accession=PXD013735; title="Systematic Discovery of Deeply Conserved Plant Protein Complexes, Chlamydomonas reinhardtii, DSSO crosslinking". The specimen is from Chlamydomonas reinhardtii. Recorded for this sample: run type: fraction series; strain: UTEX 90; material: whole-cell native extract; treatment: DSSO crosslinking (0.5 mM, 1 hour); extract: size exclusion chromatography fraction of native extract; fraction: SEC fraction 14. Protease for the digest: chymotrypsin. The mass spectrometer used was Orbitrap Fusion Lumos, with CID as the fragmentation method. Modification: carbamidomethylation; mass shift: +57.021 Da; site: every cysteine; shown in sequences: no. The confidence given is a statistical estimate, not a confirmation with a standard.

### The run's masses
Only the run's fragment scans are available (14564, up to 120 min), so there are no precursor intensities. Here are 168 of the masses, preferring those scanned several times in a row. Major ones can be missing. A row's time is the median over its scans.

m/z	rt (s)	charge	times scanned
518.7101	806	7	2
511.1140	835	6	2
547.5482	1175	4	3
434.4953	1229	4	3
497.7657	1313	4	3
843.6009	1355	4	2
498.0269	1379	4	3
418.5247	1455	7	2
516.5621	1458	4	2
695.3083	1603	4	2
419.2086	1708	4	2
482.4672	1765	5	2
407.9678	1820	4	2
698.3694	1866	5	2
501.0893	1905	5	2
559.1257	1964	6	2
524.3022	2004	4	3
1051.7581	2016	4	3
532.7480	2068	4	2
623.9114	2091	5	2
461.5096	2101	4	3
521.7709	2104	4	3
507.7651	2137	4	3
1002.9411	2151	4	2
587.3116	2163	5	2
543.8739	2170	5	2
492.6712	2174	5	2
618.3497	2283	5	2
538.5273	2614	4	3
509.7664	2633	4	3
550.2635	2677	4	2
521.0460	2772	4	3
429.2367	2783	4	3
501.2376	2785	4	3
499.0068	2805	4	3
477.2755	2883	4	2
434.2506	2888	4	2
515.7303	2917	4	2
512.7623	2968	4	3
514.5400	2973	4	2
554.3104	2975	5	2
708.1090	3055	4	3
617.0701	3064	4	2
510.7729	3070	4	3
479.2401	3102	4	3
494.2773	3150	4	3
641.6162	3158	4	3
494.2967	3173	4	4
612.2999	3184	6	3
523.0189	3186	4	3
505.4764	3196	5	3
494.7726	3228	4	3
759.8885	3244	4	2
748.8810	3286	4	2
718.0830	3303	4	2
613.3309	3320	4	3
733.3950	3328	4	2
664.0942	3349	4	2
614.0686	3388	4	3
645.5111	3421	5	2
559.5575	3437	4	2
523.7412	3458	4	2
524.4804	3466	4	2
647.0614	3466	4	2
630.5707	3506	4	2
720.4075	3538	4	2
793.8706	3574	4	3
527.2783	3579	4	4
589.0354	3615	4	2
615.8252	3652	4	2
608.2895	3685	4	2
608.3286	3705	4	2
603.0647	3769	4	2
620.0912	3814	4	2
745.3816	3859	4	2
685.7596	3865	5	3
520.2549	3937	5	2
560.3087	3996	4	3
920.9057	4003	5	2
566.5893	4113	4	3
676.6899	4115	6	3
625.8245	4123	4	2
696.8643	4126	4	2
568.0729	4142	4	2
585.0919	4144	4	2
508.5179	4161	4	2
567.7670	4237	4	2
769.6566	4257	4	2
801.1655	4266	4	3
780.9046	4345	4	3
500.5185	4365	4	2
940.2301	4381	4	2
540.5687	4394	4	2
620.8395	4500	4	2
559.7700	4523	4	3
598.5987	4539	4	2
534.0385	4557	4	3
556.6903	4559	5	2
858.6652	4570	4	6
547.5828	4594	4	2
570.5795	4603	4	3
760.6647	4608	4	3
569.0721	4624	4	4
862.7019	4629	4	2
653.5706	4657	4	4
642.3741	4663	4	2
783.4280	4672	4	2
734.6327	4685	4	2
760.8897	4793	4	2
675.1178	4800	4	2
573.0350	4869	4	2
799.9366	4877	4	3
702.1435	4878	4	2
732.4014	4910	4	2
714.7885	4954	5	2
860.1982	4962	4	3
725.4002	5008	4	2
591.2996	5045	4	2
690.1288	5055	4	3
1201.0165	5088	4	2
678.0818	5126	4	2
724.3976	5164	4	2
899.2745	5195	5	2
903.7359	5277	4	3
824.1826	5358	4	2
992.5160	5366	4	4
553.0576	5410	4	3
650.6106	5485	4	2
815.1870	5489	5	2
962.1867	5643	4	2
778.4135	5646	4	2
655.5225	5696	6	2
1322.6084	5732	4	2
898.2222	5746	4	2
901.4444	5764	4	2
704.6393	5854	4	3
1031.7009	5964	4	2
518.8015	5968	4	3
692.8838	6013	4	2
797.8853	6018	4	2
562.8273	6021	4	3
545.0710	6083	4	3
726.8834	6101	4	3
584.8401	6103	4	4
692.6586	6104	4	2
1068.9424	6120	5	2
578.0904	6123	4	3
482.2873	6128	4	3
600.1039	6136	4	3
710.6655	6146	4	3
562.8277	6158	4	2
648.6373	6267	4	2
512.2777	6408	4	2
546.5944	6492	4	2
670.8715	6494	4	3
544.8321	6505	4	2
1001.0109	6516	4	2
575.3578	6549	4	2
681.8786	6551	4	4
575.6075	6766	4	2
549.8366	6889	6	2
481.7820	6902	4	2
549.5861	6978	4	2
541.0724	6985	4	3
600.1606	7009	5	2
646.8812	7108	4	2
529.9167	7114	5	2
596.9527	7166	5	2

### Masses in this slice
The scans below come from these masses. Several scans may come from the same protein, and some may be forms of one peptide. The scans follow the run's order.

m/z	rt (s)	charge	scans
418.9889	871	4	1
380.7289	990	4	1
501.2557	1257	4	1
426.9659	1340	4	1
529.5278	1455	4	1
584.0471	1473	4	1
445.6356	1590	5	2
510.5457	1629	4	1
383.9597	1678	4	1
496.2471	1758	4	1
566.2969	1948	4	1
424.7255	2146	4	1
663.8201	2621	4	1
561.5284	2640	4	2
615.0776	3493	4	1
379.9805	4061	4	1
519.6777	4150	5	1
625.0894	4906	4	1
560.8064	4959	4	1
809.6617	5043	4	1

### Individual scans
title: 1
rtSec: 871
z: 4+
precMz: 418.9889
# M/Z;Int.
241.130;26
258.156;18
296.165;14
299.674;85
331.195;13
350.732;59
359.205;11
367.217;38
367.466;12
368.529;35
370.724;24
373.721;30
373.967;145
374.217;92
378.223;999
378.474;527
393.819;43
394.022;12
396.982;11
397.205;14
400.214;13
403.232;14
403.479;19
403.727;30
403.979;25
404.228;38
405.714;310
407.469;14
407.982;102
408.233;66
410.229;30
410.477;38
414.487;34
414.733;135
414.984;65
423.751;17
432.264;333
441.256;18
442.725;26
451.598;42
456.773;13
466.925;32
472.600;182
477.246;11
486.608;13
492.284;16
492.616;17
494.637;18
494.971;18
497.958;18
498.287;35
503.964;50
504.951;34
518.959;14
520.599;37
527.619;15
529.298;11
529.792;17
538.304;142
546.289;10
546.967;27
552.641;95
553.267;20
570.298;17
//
Assigned peaks: y7^2 at 432.264 | y9^2 +PD at 538.304 | y9^3 at 359.205 | y12^3 +PSR at 472.600 | b2 +TR at 258.156 | b5^2 +PSR at 299.674 | b7^2 +PD at 405.714 | b11^3 at 441.256 | b13^3 +LG at 497.958 | y7-NH3^2 at 423.751 | y9-H2O^2 at 529.298 | y9-NH3^2 at 529.792 | b2-NH3 at 241.130 | b7-NH3^2 at 397.205 | prec-H2O^4 at 414.487 | prec-NH3^4 at 414.733 | prec-NH3^4 M+1 at 414.984
Top hit: TRPSRPDKARRLGY [90%]
Protein: Ribosomal protein L15 (CHLRE_02g091100v5, A0A2K3E189)

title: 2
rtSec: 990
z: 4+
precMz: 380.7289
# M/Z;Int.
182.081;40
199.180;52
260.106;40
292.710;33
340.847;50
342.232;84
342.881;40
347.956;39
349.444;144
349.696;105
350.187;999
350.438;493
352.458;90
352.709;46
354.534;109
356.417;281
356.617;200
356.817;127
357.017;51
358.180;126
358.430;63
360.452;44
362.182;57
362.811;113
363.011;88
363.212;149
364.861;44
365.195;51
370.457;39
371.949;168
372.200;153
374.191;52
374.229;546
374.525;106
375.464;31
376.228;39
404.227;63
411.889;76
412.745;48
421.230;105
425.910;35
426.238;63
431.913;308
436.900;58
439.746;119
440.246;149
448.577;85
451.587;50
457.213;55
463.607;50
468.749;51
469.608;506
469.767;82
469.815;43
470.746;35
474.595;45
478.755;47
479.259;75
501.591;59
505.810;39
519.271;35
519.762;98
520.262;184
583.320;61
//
Assigned peaks: y6^2 at 404.227 | y7^2 +E at 468.749 | y8^2 +T at 519.271 | y9^2 +K at 583.320 | y10^3 +K at 431.913 | y11^3 +I at 469.608 | y11^4 at 352.458 | b5^2 at 292.710 | b11^3 at 463.607 | a2 at 199.180 | prec-H2O^4 at 376.228 | y11^4 M+1 at 352.709
Top hit: IIKKTEARYREL [99%]
Protein: ATP synthase gamma chain, chloroplastic (ATPC, P12113)

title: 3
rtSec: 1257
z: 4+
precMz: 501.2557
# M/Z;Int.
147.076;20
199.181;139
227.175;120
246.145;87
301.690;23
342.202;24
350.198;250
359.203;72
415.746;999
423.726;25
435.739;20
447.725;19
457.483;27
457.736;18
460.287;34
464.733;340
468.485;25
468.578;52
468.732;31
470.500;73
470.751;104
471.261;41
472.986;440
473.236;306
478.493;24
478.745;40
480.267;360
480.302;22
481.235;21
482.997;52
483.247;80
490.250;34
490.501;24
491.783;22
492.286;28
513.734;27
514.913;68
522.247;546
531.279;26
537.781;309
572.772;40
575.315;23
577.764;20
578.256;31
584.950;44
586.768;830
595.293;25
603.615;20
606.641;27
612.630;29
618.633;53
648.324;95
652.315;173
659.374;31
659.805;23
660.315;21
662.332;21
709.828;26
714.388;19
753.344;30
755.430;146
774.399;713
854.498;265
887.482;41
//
Assigned peaks: y4 at 460.287 | y5 +D at 575.315 | y7^2 +VR at 415.746 | y8^2 +E at 480.267 | y9^2 +D at 537.781 | y10^2 +D at 595.293 | y11^2 +N at 652.315 | y12^2 +D at 709.828 | y13^2 +S at 753.344 | b6^2 at 350.198 | b8^2 +ND at 464.733 | b9^2 +D at 522.247 | b10^2 +E at 586.768 | b13^3 +VRD at 514.913 | y6-NH3 at 714.388 | y8-H2O^2 at 471.261 | b4-NH3 at 480.302 | b9-NH3^2 at 513.734 | b10-H2O^2 at 577.764 | b10-NH3^2 at 578.256
Top hit: RRALSDNDDEVRDRATL [99%]
Protein: Coatomer subunit gamma (CHLRE_06g310750v5, A0A2K3DRN1)

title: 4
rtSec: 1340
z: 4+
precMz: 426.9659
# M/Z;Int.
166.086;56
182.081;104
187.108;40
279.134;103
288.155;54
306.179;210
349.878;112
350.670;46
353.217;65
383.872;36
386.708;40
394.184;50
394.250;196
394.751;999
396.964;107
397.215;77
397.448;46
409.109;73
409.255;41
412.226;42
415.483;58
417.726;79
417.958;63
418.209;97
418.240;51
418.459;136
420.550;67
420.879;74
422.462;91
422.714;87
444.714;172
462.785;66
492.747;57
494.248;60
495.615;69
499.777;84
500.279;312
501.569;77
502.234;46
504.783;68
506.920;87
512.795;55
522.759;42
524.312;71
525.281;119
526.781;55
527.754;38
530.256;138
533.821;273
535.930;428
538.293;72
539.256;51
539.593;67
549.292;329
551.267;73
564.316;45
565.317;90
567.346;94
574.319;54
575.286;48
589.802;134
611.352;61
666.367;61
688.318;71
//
Assigned peaks: y1 +F at 166.086 | y8^2 at 444.714 | y9^2 +V at 494.248 | y10^2 +G at 522.759 | y11^2 +G at 551.267 | y14^3 +RFN at 506.920 | y15^3 +S at 535.930 | b2 +VS at 187.108 | prec-H2O^4 at 422.462 | prec-NH3^4 at 422.714
Top hit: VSRFNGGVAPDHSKSF [90%]
Protein: Crossover junction endonuclease MUS81-like HHH domain-containing protein (CHLRE_09g388726v5, A0A2K3DDZ0)

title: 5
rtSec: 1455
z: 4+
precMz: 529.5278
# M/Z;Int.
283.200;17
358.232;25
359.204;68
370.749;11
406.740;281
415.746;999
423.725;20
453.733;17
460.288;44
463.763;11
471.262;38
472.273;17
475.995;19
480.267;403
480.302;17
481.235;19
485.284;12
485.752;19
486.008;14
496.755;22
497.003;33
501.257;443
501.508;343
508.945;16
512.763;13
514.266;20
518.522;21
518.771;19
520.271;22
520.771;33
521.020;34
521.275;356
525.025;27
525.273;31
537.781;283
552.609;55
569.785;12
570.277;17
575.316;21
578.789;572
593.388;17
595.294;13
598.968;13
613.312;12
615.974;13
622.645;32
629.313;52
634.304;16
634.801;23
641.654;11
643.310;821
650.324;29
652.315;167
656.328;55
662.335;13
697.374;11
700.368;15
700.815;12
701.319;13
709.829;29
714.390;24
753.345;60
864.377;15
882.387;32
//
Compared with scan 3, this peptide measures about 113.09 Da heavier. The peaks in common include that scan's y5, y7^2, y8^2, y9^2, y10^2, y11^2, y12^2 and y13^2. Moved by the same mass, divided by the ion's charge: that scan's b6^2 to 406.740 (b7^2 here), b8^2 to 521.275 (b9^2 here), b9^2 to 578.789 (b10^2 here), b10^2 to 643.310 (b11^2 here), b13^3 to 552.609 (b14^3 here).
Assigned peaks: y4 at 460.288 | y5 +D at 575.316 | y7^2 +VR at 415.746 | y8^2 +E at 480.267 | y9^2 +D at 537.781 | y10^2 +D at 595.294 | y11^2 +N at 652.315 | y12^2 +D at 709.829 | y13^2 +S at 753.345 | y16^3 +RAL at 615.974 | y17^4 +R at 501.257 | b7^2 at 406.740 | b8^2 +N at 463.763 | b9^2 +D at 521.275 | b10^2 +D at 578.789 | b11^2 +E at 643.310 | b13^3 +VR at 514.266 | b14^3 +D at 552.609 | y6-NH3 at 714.390 | y8-H2O^2 at 471.262 | y12-NH3^2 at 701.319 | b4-NH3 at 480.302 | b5-NH3 at 593.388 | b9-NH3^2 at 512.763 | b10-H2O^2 at 569.785 | b10-NH3^2 at 570.277 | b11-H2O^2 at 634.304 | b11-NH3^2 at 634.801 | prec-H2O^4 at 525.025 | prec-NH3^4 at 525.273 | y17^4 M+1 at 501.508
Top hit: LRRALSDNDDEVRDRATL [99%]
Protein: Coatomer subunit gamma (CHLRE_06g310750v5, A0A2K3DRN1)

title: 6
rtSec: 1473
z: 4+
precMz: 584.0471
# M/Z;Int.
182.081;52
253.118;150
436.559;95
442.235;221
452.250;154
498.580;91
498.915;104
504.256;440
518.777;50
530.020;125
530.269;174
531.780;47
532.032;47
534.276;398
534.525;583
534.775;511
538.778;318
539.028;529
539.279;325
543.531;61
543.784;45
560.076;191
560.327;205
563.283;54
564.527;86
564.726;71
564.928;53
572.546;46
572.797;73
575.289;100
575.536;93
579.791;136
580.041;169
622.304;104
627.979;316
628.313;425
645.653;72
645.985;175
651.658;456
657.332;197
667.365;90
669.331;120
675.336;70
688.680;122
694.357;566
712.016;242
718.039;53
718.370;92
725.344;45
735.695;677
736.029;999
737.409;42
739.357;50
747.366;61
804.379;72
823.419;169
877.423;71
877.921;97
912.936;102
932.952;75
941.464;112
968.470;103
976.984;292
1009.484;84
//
Assigned peaks: y1 +Y at 182.081 | y2 +A at 253.118 | y4 +AK at 452.250 | y7 +LEE at 823.419 | y9 +AD at 1009.484 | y17^3 at 645.653 | y18^3 +A at 669.331 | y19^3 +Q at 712.016 | y20^3 +A at 735.695 | b12^3 at 442.235 | b14^3 +AD at 504.256 | b17^2 +LEE at 941.464 | b17^3 at 627.979 | b18^2 +A at 976.984 | b18^3 at 651.658 | b19^3 +K at 694.357 | b20^3 +A at 718.039 | y5-H2O at 563.283 | b14-NH3^2 at 747.366 | b17-NH3^2 at 932.952 | b18-NH3^2 at 968.470 | prec-NH3^4 at 579.791 | prec-NH3^4 M+1 at 580.041 | b17^3 M+1 at 628.313 | b20^3 M+1 at 718.370 | y20^3 M+1 at 736.029
Top hit: KAQAAVACRRPDADLEEAKAY [99%]
Protein: Uncharacterized protein (CHLRE_12g546600v5, A8IYA1)

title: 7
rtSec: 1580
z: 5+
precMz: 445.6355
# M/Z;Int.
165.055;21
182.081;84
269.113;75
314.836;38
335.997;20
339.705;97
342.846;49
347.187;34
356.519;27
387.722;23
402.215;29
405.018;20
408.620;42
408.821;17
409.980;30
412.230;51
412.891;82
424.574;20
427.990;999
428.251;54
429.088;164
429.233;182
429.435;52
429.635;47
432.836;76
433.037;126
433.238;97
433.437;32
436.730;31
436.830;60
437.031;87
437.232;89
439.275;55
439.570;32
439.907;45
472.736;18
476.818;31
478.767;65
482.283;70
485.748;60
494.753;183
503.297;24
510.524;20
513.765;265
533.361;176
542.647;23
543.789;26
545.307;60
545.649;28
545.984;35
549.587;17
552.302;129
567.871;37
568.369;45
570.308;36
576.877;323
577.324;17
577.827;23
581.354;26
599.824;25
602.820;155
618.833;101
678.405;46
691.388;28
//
Assigned peaks: y6^2 at 387.722 | y8^2 +HD at 513.765 | y8^3 at 342.846 | y9^2 +I at 570.308 | y10^2 +P at 618.833 | y10^3 at 412.891 | b9^2 at 494.753 | b11^2 +PI at 599.824 | b9-H2O^2 at 485.748 | prec-CH4SO^5 at 432.836 | prec-CH4SO^5 M+1 at 433.037 | prec-CH4SO^5 M+2 at 433.238 | prec-CH4SO^5 M+3 at 433.437
Top hit: GRRM[+15.9949]AEIGTPIHDRVTRGW [60%]
Protein: Uncharacterized protein (CHLRE_12g546600v5, A8IYA1), if the peptide is right

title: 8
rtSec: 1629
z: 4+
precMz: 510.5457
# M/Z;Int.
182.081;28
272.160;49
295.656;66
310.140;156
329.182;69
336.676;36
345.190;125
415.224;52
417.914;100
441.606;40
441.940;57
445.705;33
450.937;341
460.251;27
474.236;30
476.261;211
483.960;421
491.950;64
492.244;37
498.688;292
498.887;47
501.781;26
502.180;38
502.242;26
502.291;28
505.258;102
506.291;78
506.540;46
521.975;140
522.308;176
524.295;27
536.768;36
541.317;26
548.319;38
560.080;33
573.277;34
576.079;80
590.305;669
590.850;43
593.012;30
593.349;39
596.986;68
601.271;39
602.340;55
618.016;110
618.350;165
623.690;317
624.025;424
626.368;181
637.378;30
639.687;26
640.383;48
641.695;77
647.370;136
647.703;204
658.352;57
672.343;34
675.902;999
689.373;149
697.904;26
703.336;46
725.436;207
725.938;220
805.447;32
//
Assigned peaks: y4 at 476.261 | y5 +N at 590.305 | y5^2 at 295.656 | y6 +V at 689.373 | y6^2 at 345.190 | y17^3 at 623.690 | y18^3 +A at 647.370 | b11^2 at 590.850 | b12^2 +A at 626.368 | b12^3 at 417.914 | b13^2 +V at 675.902 | b13^3 at 450.937 | b14^2 +V at 725.436 | b14^3 at 483.960 | b15^3 +N at 521.975 | b17^3 +GR at 593.012 | y5-NH3 at 573.277 | y6-NH3 at 672.343 | y6-NH3^2 at 336.676 | prec-NH3^4 at 506.291 | prec-NH3^4 M+1 at 506.540 | b15^3 M+1 at 522.308 | b17^3 M+1 at 593.349 | y17^3 M+1 at 624.025 | y18^3 M+1 at 647.703 | b14^2 M+1 at 725.938
Top hit: VAAAKVRRAQEAVVNGRPF [90%]
Protein: ATP synthase gamma chain, chloroplastic (ATPC, P12113)

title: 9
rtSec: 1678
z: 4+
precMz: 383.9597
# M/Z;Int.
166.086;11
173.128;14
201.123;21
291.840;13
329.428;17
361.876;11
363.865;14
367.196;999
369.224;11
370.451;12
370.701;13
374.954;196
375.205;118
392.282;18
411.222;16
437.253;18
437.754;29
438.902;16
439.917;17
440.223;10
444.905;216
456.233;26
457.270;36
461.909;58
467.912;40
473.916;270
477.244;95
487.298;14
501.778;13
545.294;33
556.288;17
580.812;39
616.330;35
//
Assigned peaks: y6^2 at 437.253 | y6^3 at 291.840 | y7^2 +E at 501.778 | y8^2 +S at 545.294 | y8^3 at 363.865 | y9^2 +A at 580.812 | y10^2 +A at 616.330 | y10^3 at 411.222 | y11^3 +T at 444.905 | y12^3 +S at 473.916 | b2 +LS at 201.123 | a2 at 173.128
Top hit: LSTAASEDRLKRW [99%]
Protein: Peptidase C1A papain C-terminal domain-containing protein (CHLRE_01g010832v5, A0A2K3E5G0)

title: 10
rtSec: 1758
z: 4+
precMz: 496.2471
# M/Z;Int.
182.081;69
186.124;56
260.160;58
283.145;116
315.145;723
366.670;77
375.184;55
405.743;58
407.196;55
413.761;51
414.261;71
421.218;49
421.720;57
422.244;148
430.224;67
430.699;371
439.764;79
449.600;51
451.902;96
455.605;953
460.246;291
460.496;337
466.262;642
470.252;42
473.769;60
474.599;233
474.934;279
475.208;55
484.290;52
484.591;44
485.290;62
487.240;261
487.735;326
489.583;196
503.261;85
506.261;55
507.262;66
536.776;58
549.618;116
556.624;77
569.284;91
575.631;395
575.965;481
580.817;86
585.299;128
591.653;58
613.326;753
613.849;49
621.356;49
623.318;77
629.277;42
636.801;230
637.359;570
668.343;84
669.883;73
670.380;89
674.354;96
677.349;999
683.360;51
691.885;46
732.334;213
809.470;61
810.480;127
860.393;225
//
Assigned peaks: nothing assigned
Top hit: no peptide assigned

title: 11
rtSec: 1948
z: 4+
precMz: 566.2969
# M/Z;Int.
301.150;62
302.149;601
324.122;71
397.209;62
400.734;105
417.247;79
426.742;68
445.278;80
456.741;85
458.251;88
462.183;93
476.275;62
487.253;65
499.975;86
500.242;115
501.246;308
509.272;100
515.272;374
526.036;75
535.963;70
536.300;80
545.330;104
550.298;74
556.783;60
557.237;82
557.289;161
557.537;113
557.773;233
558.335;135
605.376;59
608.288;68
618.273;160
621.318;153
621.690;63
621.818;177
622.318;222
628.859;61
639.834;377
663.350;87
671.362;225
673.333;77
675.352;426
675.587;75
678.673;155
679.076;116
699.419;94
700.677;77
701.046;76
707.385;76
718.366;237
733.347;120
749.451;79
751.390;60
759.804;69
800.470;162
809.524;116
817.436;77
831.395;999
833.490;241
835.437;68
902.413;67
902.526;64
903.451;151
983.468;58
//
Assigned peaks: y10^2 at 639.834 | y11^2 +A at 675.352 | y17^3 at 678.673 | b8^2 at 456.741 | y6-NH3 at 800.470 | y15-H2O^2 at 902.413 | b10-H2O^2 at 556.783 | b10-H2O^2 M+1 at 557.289
Top hit: VKLVDDNQAM[+15.9949]ANESRKIKW picked at isotope +1 [35%]
Protein: Small ribosomal subunit protein uS3c (rps3, Q08365), if the peptide is right

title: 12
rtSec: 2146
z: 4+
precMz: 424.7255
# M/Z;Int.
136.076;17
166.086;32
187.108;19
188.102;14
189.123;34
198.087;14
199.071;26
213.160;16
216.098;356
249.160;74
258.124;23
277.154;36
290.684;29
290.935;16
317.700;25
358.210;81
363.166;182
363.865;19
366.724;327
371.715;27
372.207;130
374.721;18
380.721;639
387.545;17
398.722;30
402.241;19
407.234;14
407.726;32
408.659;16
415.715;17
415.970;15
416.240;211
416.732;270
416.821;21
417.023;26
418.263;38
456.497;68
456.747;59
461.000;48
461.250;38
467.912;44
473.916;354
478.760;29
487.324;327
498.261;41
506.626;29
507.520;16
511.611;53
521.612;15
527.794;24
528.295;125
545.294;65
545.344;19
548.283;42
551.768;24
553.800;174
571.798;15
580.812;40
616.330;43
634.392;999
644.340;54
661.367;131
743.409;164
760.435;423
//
Relative to scan 9, this peptide measures about 163.06 Da heavier. Recurring here: scan 9's y8^2, y8^3, y9^2, y10^2 and y12^3.
Assigned peaks: y8^2 at 545.294 | y8^3 at 363.865 | y9^2 +A at 580.812 | y9^3 at 387.545 | y10^2 +A at 616.330 | y12^3 +ST at 473.916 | y13^3 +L at 511.611 | b2 +YL at 277.154 | a2 at 249.160 | Imm-Y at 136.076
Top hit: YLSTAASEDRLKRW [90%]
Protein: Peptidase C1A papain C-terminal domain-containing protein (CHLRE_01g010832v5, A0A2K3E5G0)

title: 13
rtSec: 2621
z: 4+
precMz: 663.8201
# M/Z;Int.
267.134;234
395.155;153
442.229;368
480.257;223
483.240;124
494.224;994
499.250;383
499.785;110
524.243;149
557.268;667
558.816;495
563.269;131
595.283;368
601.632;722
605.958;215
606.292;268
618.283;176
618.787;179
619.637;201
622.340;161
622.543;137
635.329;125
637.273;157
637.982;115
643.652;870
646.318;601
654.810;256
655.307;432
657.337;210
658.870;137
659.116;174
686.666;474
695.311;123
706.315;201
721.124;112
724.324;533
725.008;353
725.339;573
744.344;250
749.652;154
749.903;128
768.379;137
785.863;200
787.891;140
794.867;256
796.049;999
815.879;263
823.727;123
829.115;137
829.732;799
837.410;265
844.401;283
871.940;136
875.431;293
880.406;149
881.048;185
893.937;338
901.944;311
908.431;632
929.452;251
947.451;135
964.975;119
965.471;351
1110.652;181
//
Assigned peaks: y2 +TF at 267.134 | y4 +GR at 480.257 | y5 +D at 595.283 | y6 +E at 724.324 | y7 +L at 837.410 | y8 +Q at 965.471 | y8^2 at 483.240 | b5 at 657.337 | b13^2 at 744.344 | b14^2 +T at 794.867 | b15^2 +V at 844.401 | b15^3 at 563.269 | b16^2 +Q at 908.431 | b16^3 at 605.958 | b17^2 +L at 964.975 | b17^3 at 643.652 | b18^3 +E at 686.666 | b19^3 +D at 725.008 | b21^3 +GR at 796.049 | b22^3 +T at 829.732 | y6-H2O at 706.315 | y8-H2O at 947.451 | b14-H2O^2 at 785.863 | b16^3 M+1 at 606.292 | b19^3 M+1 at 725.339
Top hit: TERRNDTTGNNEVTVQLEDGRTF [90%]
Protein: Zeaxanthin epoxidase, chloroplastic (ZEP1, Q84U73)

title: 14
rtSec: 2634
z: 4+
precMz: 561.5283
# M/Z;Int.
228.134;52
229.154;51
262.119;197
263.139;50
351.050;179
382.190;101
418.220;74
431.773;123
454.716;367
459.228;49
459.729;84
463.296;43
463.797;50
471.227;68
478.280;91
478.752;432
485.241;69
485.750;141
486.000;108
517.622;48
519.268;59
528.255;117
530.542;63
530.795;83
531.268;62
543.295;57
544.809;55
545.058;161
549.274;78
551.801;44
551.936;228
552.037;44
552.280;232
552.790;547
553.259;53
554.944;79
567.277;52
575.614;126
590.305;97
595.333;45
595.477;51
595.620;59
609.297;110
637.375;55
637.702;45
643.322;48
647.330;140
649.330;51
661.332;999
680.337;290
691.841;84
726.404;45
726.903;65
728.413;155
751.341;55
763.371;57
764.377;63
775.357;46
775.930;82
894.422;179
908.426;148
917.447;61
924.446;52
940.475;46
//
Assigned peaks: y2 +GW at 262.119 | y3 +R at 418.220 | y4 +T at 519.268 | y5 +A at 590.305 | b15^2 at 691.841 | b16^3 +A at 485.241 | b17^3 +E at 528.255 | b18^3 +A at 551.936 | b19^3 +A at 575.614 | b20^3 +T at 609.297 | b22^3 +RG at 680.337 | y6-H2O at 643.322
Top hit: SGRRSSAPDTPGAAAAEAATRGW [90%]
Protein: Mandelate racemase/muconate lactonizing enzyme C-terminal domain-containing protein (CHLRE_16g659050v5, A0A2K3CTE4)

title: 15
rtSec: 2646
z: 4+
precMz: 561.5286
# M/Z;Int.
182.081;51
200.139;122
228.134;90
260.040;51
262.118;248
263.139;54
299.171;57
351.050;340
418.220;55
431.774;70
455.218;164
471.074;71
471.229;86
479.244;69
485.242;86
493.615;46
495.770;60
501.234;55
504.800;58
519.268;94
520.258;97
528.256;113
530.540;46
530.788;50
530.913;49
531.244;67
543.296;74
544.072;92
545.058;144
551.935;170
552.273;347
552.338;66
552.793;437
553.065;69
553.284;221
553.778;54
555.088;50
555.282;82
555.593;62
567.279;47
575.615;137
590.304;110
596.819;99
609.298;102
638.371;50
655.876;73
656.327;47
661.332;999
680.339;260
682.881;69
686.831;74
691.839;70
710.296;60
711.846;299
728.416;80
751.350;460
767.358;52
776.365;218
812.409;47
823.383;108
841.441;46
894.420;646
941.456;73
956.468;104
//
Same precursor as scan 14 and at about the same time. The peaks in common include that scan's b18^3, b19^3, b20^3, b22^3, y2, y3, y4 and y5.
Assigned peaks: y2 +GW at 262.118 | y3 +R at 418.220 | y4 +T at 519.268 | y5 +A at 590.304 | b14^2 at 656.327 | b15^2 +A at 691.839 | b16^3 +A at 485.242 | b17^3 +E at 528.256 | b18^3 +A at 551.935 | b19^3 +A at 575.615 | b20^3 +T at 609.298 | b22^3 +RG at 680.339
Top hit: SGRRSSAPDTPGAAAAEAATRGW [90%]
Protein: Mandelate racemase/muconate lactonizing enzyme C-terminal domain-containing protein (CHLRE_16g659050v5, A0A2K3CTE4)

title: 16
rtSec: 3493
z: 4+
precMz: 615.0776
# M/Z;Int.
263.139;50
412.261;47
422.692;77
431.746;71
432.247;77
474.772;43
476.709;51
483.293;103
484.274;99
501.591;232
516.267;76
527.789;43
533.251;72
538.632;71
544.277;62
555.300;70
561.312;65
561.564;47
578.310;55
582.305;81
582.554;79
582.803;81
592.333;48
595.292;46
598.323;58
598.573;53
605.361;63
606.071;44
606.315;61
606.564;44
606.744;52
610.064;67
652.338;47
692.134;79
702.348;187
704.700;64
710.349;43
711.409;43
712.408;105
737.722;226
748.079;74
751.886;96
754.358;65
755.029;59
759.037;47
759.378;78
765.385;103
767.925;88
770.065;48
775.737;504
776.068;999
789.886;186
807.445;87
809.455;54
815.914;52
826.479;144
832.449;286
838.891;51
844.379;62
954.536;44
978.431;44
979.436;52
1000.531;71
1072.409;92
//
Assigned peaks: y7 at 826.479 | y8 +Q at 954.536 | b14^2 at 702.348 | b15^2 +V at 751.886 | b15^3 at 501.591 | b16^2 +Q at 815.914 | b16^3 at 544.277 | b20^3 at 704.700 | b21^3 +V at 737.722 | b22^3 +N at 775.737 | y6-H2O at 711.409 | y7-NH3 at 809.455 | int. LEQL at 484.274 | y6-H2O M+1 at 712.408 | b22^3 M+1 at 776.068
Top hit: HLEQLEGKAGGPDAVQPRLDVNL picked at isotope +1 [90%]
Protein: Coatomer subunit gamma (CHLRE_06g310750v5, A0A2K3DRN1)

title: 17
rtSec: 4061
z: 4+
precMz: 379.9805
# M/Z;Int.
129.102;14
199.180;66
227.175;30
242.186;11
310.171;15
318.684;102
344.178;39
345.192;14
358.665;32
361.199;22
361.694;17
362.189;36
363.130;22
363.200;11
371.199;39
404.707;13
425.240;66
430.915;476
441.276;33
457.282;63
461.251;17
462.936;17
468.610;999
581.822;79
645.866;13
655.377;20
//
Assigned peaks: y4^2 at 318.684 | y6^2 +GD at 404.707 | y7^2 +I at 461.251 | y9^2 +IQ at 581.822 | y10^2 +K at 645.866 | y10^3 at 430.915 | y11^3 +I at 468.610 | b2 +II at 227.175 | b8^2 at 441.276 | y4-NH3^2 at 310.171 | a2 at 199.180 | int. IK at 242.186
Top hit: IIKIQIGDKRWF [99%]
Protein: Oxygen-evolving enhancer protein 2, chloroplastic (PSBP, P11471)

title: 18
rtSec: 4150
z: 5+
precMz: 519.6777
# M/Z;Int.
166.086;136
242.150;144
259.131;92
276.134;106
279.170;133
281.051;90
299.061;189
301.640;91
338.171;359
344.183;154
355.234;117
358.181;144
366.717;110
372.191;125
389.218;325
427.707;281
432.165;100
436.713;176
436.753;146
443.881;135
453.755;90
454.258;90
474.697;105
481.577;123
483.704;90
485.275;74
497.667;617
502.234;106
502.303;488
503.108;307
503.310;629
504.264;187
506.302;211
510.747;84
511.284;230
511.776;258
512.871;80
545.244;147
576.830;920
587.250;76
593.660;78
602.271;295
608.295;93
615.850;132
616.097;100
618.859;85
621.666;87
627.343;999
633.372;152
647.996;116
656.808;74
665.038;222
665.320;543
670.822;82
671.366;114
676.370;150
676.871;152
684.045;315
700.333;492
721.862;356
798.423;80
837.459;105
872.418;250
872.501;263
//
Assigned peaks: y1 +F at 166.086 | y6 at 798.423 | y9^2 +IQL at 576.830 | y10^2 +I at 633.372 | y14^3 at 593.660 | y15^3 +T at 627.343 | y16^3 +I at 665.038 | b3 +CRD at 432.165 | b4 +I at 545.244 | b5 +G at 602.271 | b5^2 at 301.640 | b6^2 +I at 358.181 | b10^2 at 608.295 | b11^2 +N at 665.320 | b11^3 at 443.881 | b12^2 +I at 721.862 | b12^3 at 481.577 | y8-H2O^2 at 511.284 | y8-NH3^2 at 511.776 | b11-NH3^2 at 656.808 | int. IQ at 242.150 | int. IIQ at 355.234
Top hit: CRDIGITRNENIIQLPRLEHF [99%]
Protein: glutamine--tRNA ligase (CHLRE_14g614900v5, A0A2K3CXL9)

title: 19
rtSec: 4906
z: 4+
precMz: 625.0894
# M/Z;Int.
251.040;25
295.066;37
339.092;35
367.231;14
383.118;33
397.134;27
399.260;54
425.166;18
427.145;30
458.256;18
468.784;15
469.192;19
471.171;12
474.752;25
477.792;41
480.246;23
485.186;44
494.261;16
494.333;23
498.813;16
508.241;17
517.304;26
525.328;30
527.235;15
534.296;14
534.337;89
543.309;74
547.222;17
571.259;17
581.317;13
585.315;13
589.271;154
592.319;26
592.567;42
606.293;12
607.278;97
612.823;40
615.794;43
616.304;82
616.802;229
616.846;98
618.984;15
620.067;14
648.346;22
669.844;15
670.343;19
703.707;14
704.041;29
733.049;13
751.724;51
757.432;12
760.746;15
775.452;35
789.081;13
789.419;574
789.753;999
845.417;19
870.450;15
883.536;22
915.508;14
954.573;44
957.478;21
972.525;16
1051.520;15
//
Assigned peaks: b19^3 at 703.707 | b21^3 +SG at 751.724 | b22^3 +I at 789.419 | b19^3 M+1 at 704.041 | b22^3 M+1 at 789.753
Top hit: LAREDALVVDVRSEAQRAESGIL [60%]
Protein: Rhodanese domain-containing protein (CHLRE_05g247450v5, A0A2K3DS48), if the peptide is right

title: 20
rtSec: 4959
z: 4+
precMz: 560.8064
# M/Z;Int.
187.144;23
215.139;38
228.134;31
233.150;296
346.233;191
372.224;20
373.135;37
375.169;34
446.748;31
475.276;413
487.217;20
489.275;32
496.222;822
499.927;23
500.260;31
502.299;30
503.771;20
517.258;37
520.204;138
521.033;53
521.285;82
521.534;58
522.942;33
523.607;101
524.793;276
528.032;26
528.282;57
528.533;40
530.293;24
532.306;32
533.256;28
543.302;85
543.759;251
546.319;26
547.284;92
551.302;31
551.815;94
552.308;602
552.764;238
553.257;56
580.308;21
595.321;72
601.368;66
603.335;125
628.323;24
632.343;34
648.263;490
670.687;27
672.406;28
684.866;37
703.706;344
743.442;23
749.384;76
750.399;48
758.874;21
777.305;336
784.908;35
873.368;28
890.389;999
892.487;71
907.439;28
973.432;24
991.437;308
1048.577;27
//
Assigned peaks: y4 at 502.299 | y5 +V at 601.368 | y6 +A at 672.406 | y7 +A at 743.442 | y7^2 at 372.224 | b12^2 at 628.323 | b13^2 +I at 684.866 | b14^2 +E at 749.384 | b14^3 at 499.927 | b15^2 +A at 784.908 | b15^3 at 523.607 | b16^3 +A at 547.284 | b17^3 +V at 580.308 | b18^3 +R at 632.343 | b19^3 +D at 670.687 | b20^3 +V at 703.706 | b14^3 M+1 at 500.260
Top hit: AALREDAERTAAIEAAVRDVL [90%]
Protein: Uncharacterized protein (CHLRE_07g314650v5, A8I670)

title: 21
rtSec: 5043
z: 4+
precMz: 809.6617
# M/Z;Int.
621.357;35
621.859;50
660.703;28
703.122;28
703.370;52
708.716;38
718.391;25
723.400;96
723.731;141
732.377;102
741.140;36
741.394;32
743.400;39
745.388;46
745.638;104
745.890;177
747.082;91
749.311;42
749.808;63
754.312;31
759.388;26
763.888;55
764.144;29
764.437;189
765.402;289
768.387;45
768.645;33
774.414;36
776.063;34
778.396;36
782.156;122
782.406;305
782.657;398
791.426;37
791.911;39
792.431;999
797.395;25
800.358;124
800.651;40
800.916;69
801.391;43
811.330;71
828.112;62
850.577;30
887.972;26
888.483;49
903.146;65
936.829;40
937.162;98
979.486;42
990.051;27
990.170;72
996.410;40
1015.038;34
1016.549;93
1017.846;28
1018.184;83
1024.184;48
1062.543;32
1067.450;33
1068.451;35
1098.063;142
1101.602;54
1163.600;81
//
Assigned peaks: y6 at 754.312 | y7 +G at 811.330 | y9 +GQ at 996.410 | y10 +A at 1067.450 | b17^2 at 888.483 | b21^3 at 723.400 | b22^3 +A at 747.082 | b27^3 at 903.146 | b28^3 +T at 936.829 | b29^3 +C at 990.170 | b21^3 M+1 at 723.731 | b28^3 M+1 at 937.162 | y10 M+1 at 1068.451
Top hit: RLDPATPLGQEAKAVLDAHIAAGQGPETCTF picked at isotope +1 [75%]
Protein: PF6 protein (CHLRE_10g434400v5, Q9ATK5), if the peptide is right

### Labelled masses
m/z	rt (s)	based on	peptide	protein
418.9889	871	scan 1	TRPSRPDKARRLGY	Ribosomal protein L15 (A0A2K3E189)
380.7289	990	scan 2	IIKKTEARYREL	ATPC
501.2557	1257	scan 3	RRALSDNDDEVRDRATL	Coatomer subunit gamma (A0A2K3DRN1)
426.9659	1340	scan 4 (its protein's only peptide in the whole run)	VSRFNGGVAPDHSKSF	Crossover junction endonuclease MUS81-like HHH domain-containing protein (A0A2K3DDZ0) (rests on one peptide)
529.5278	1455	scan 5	LRRALSDNDDEVRDRATL	Coatomer subunit gamma (A0A2K3DRN1)
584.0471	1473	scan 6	KAQAAVACRRPDADLEEAKAY	Uncharacterized protein (A8IYA1)
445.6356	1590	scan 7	GRRM[+15.9949]AEIGTPIHDRVTRGW (uncertain)	Uncharacterized protein (A8IYA1), if the peptide is right
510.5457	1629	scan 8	VAAAKVRRAQEAVVNGRPF	ATPC
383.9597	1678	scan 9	LSTAASEDRLKRW	Peptidase C1A papain C-terminal domain-containing protein (A0A2K3E5G0)
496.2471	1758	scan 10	unknown	-
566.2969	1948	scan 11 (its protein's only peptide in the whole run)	VKLVDDNQAM[+15.9949]ANESRKIKW picked at isotope +1 (only a guess)	rps3, if the peptide is right (rests on one peptide)
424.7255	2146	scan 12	YLSTAASEDRLKRW	Peptidase C1A papain C-terminal domain-containing protein (A0A2K3E5G0)
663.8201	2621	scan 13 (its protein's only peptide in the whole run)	TERRNDTTGNNEVTVQLEDGRTF	ZEP1 (rests on one peptide)
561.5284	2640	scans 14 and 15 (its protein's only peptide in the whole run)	SGRRSSAPDTPGAAAAEAATRGW	Mandelate racemase/muconate lactonizing enzyme C-terminal domain-containing protein (A0A2K3CTE4) (rests on one peptide)
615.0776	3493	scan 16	HLEQLEGKAGGPDAVQPRLDVNL picked at isotope +1	Coatomer subunit gamma (A0A2K3DRN1)
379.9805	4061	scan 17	IIKIQIGDKRWF	PSBP
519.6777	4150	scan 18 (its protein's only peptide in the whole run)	CRDIGITRNENIIQLPRLEHF	glutamine--tRNA ligase (A0A2K3CXL9) (rests on one peptide)
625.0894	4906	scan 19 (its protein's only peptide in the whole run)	LAREDALVVDVRSEAQRAESGIL (uncertain)	Rhodanese domain-containing protein (A0A2K3DS48), if the peptide is right (rests on one peptide)
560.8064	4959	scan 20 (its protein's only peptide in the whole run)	AALREDAERTAAIEAAVRDVL	Uncharacterized protein (A8I670) (rests on one peptide)
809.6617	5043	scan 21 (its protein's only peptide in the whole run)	RLDPATPLGQEAKAVLDAHIAAGQGPETCTF picked at isotope +1 (uncertain)	PF6 protein (Q9ATK5), if the peptide is right (rests on one peptide)

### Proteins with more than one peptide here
- Scans 2 and 8: 2 peptides of ATP synthase gamma chain, chloroplastic (ATPC, P12113). These scans cover residues 60-78 and 130-141 of its 358 residues.
- Scans 3, 5 and 16: 3 peptides of Coatomer subunit gamma (CHLRE_06g310750v5, A0A2K3DRN1). These scans cover residues 528-568 of its 899 residues.
- Scans 9 and 12: 2 peptides of Peptidase C1A papain C-terminal domain-containing protein (CHLRE_01g010832v5, A0A2K3E5G0). These scans cover residues 352-365 of its 620 residues.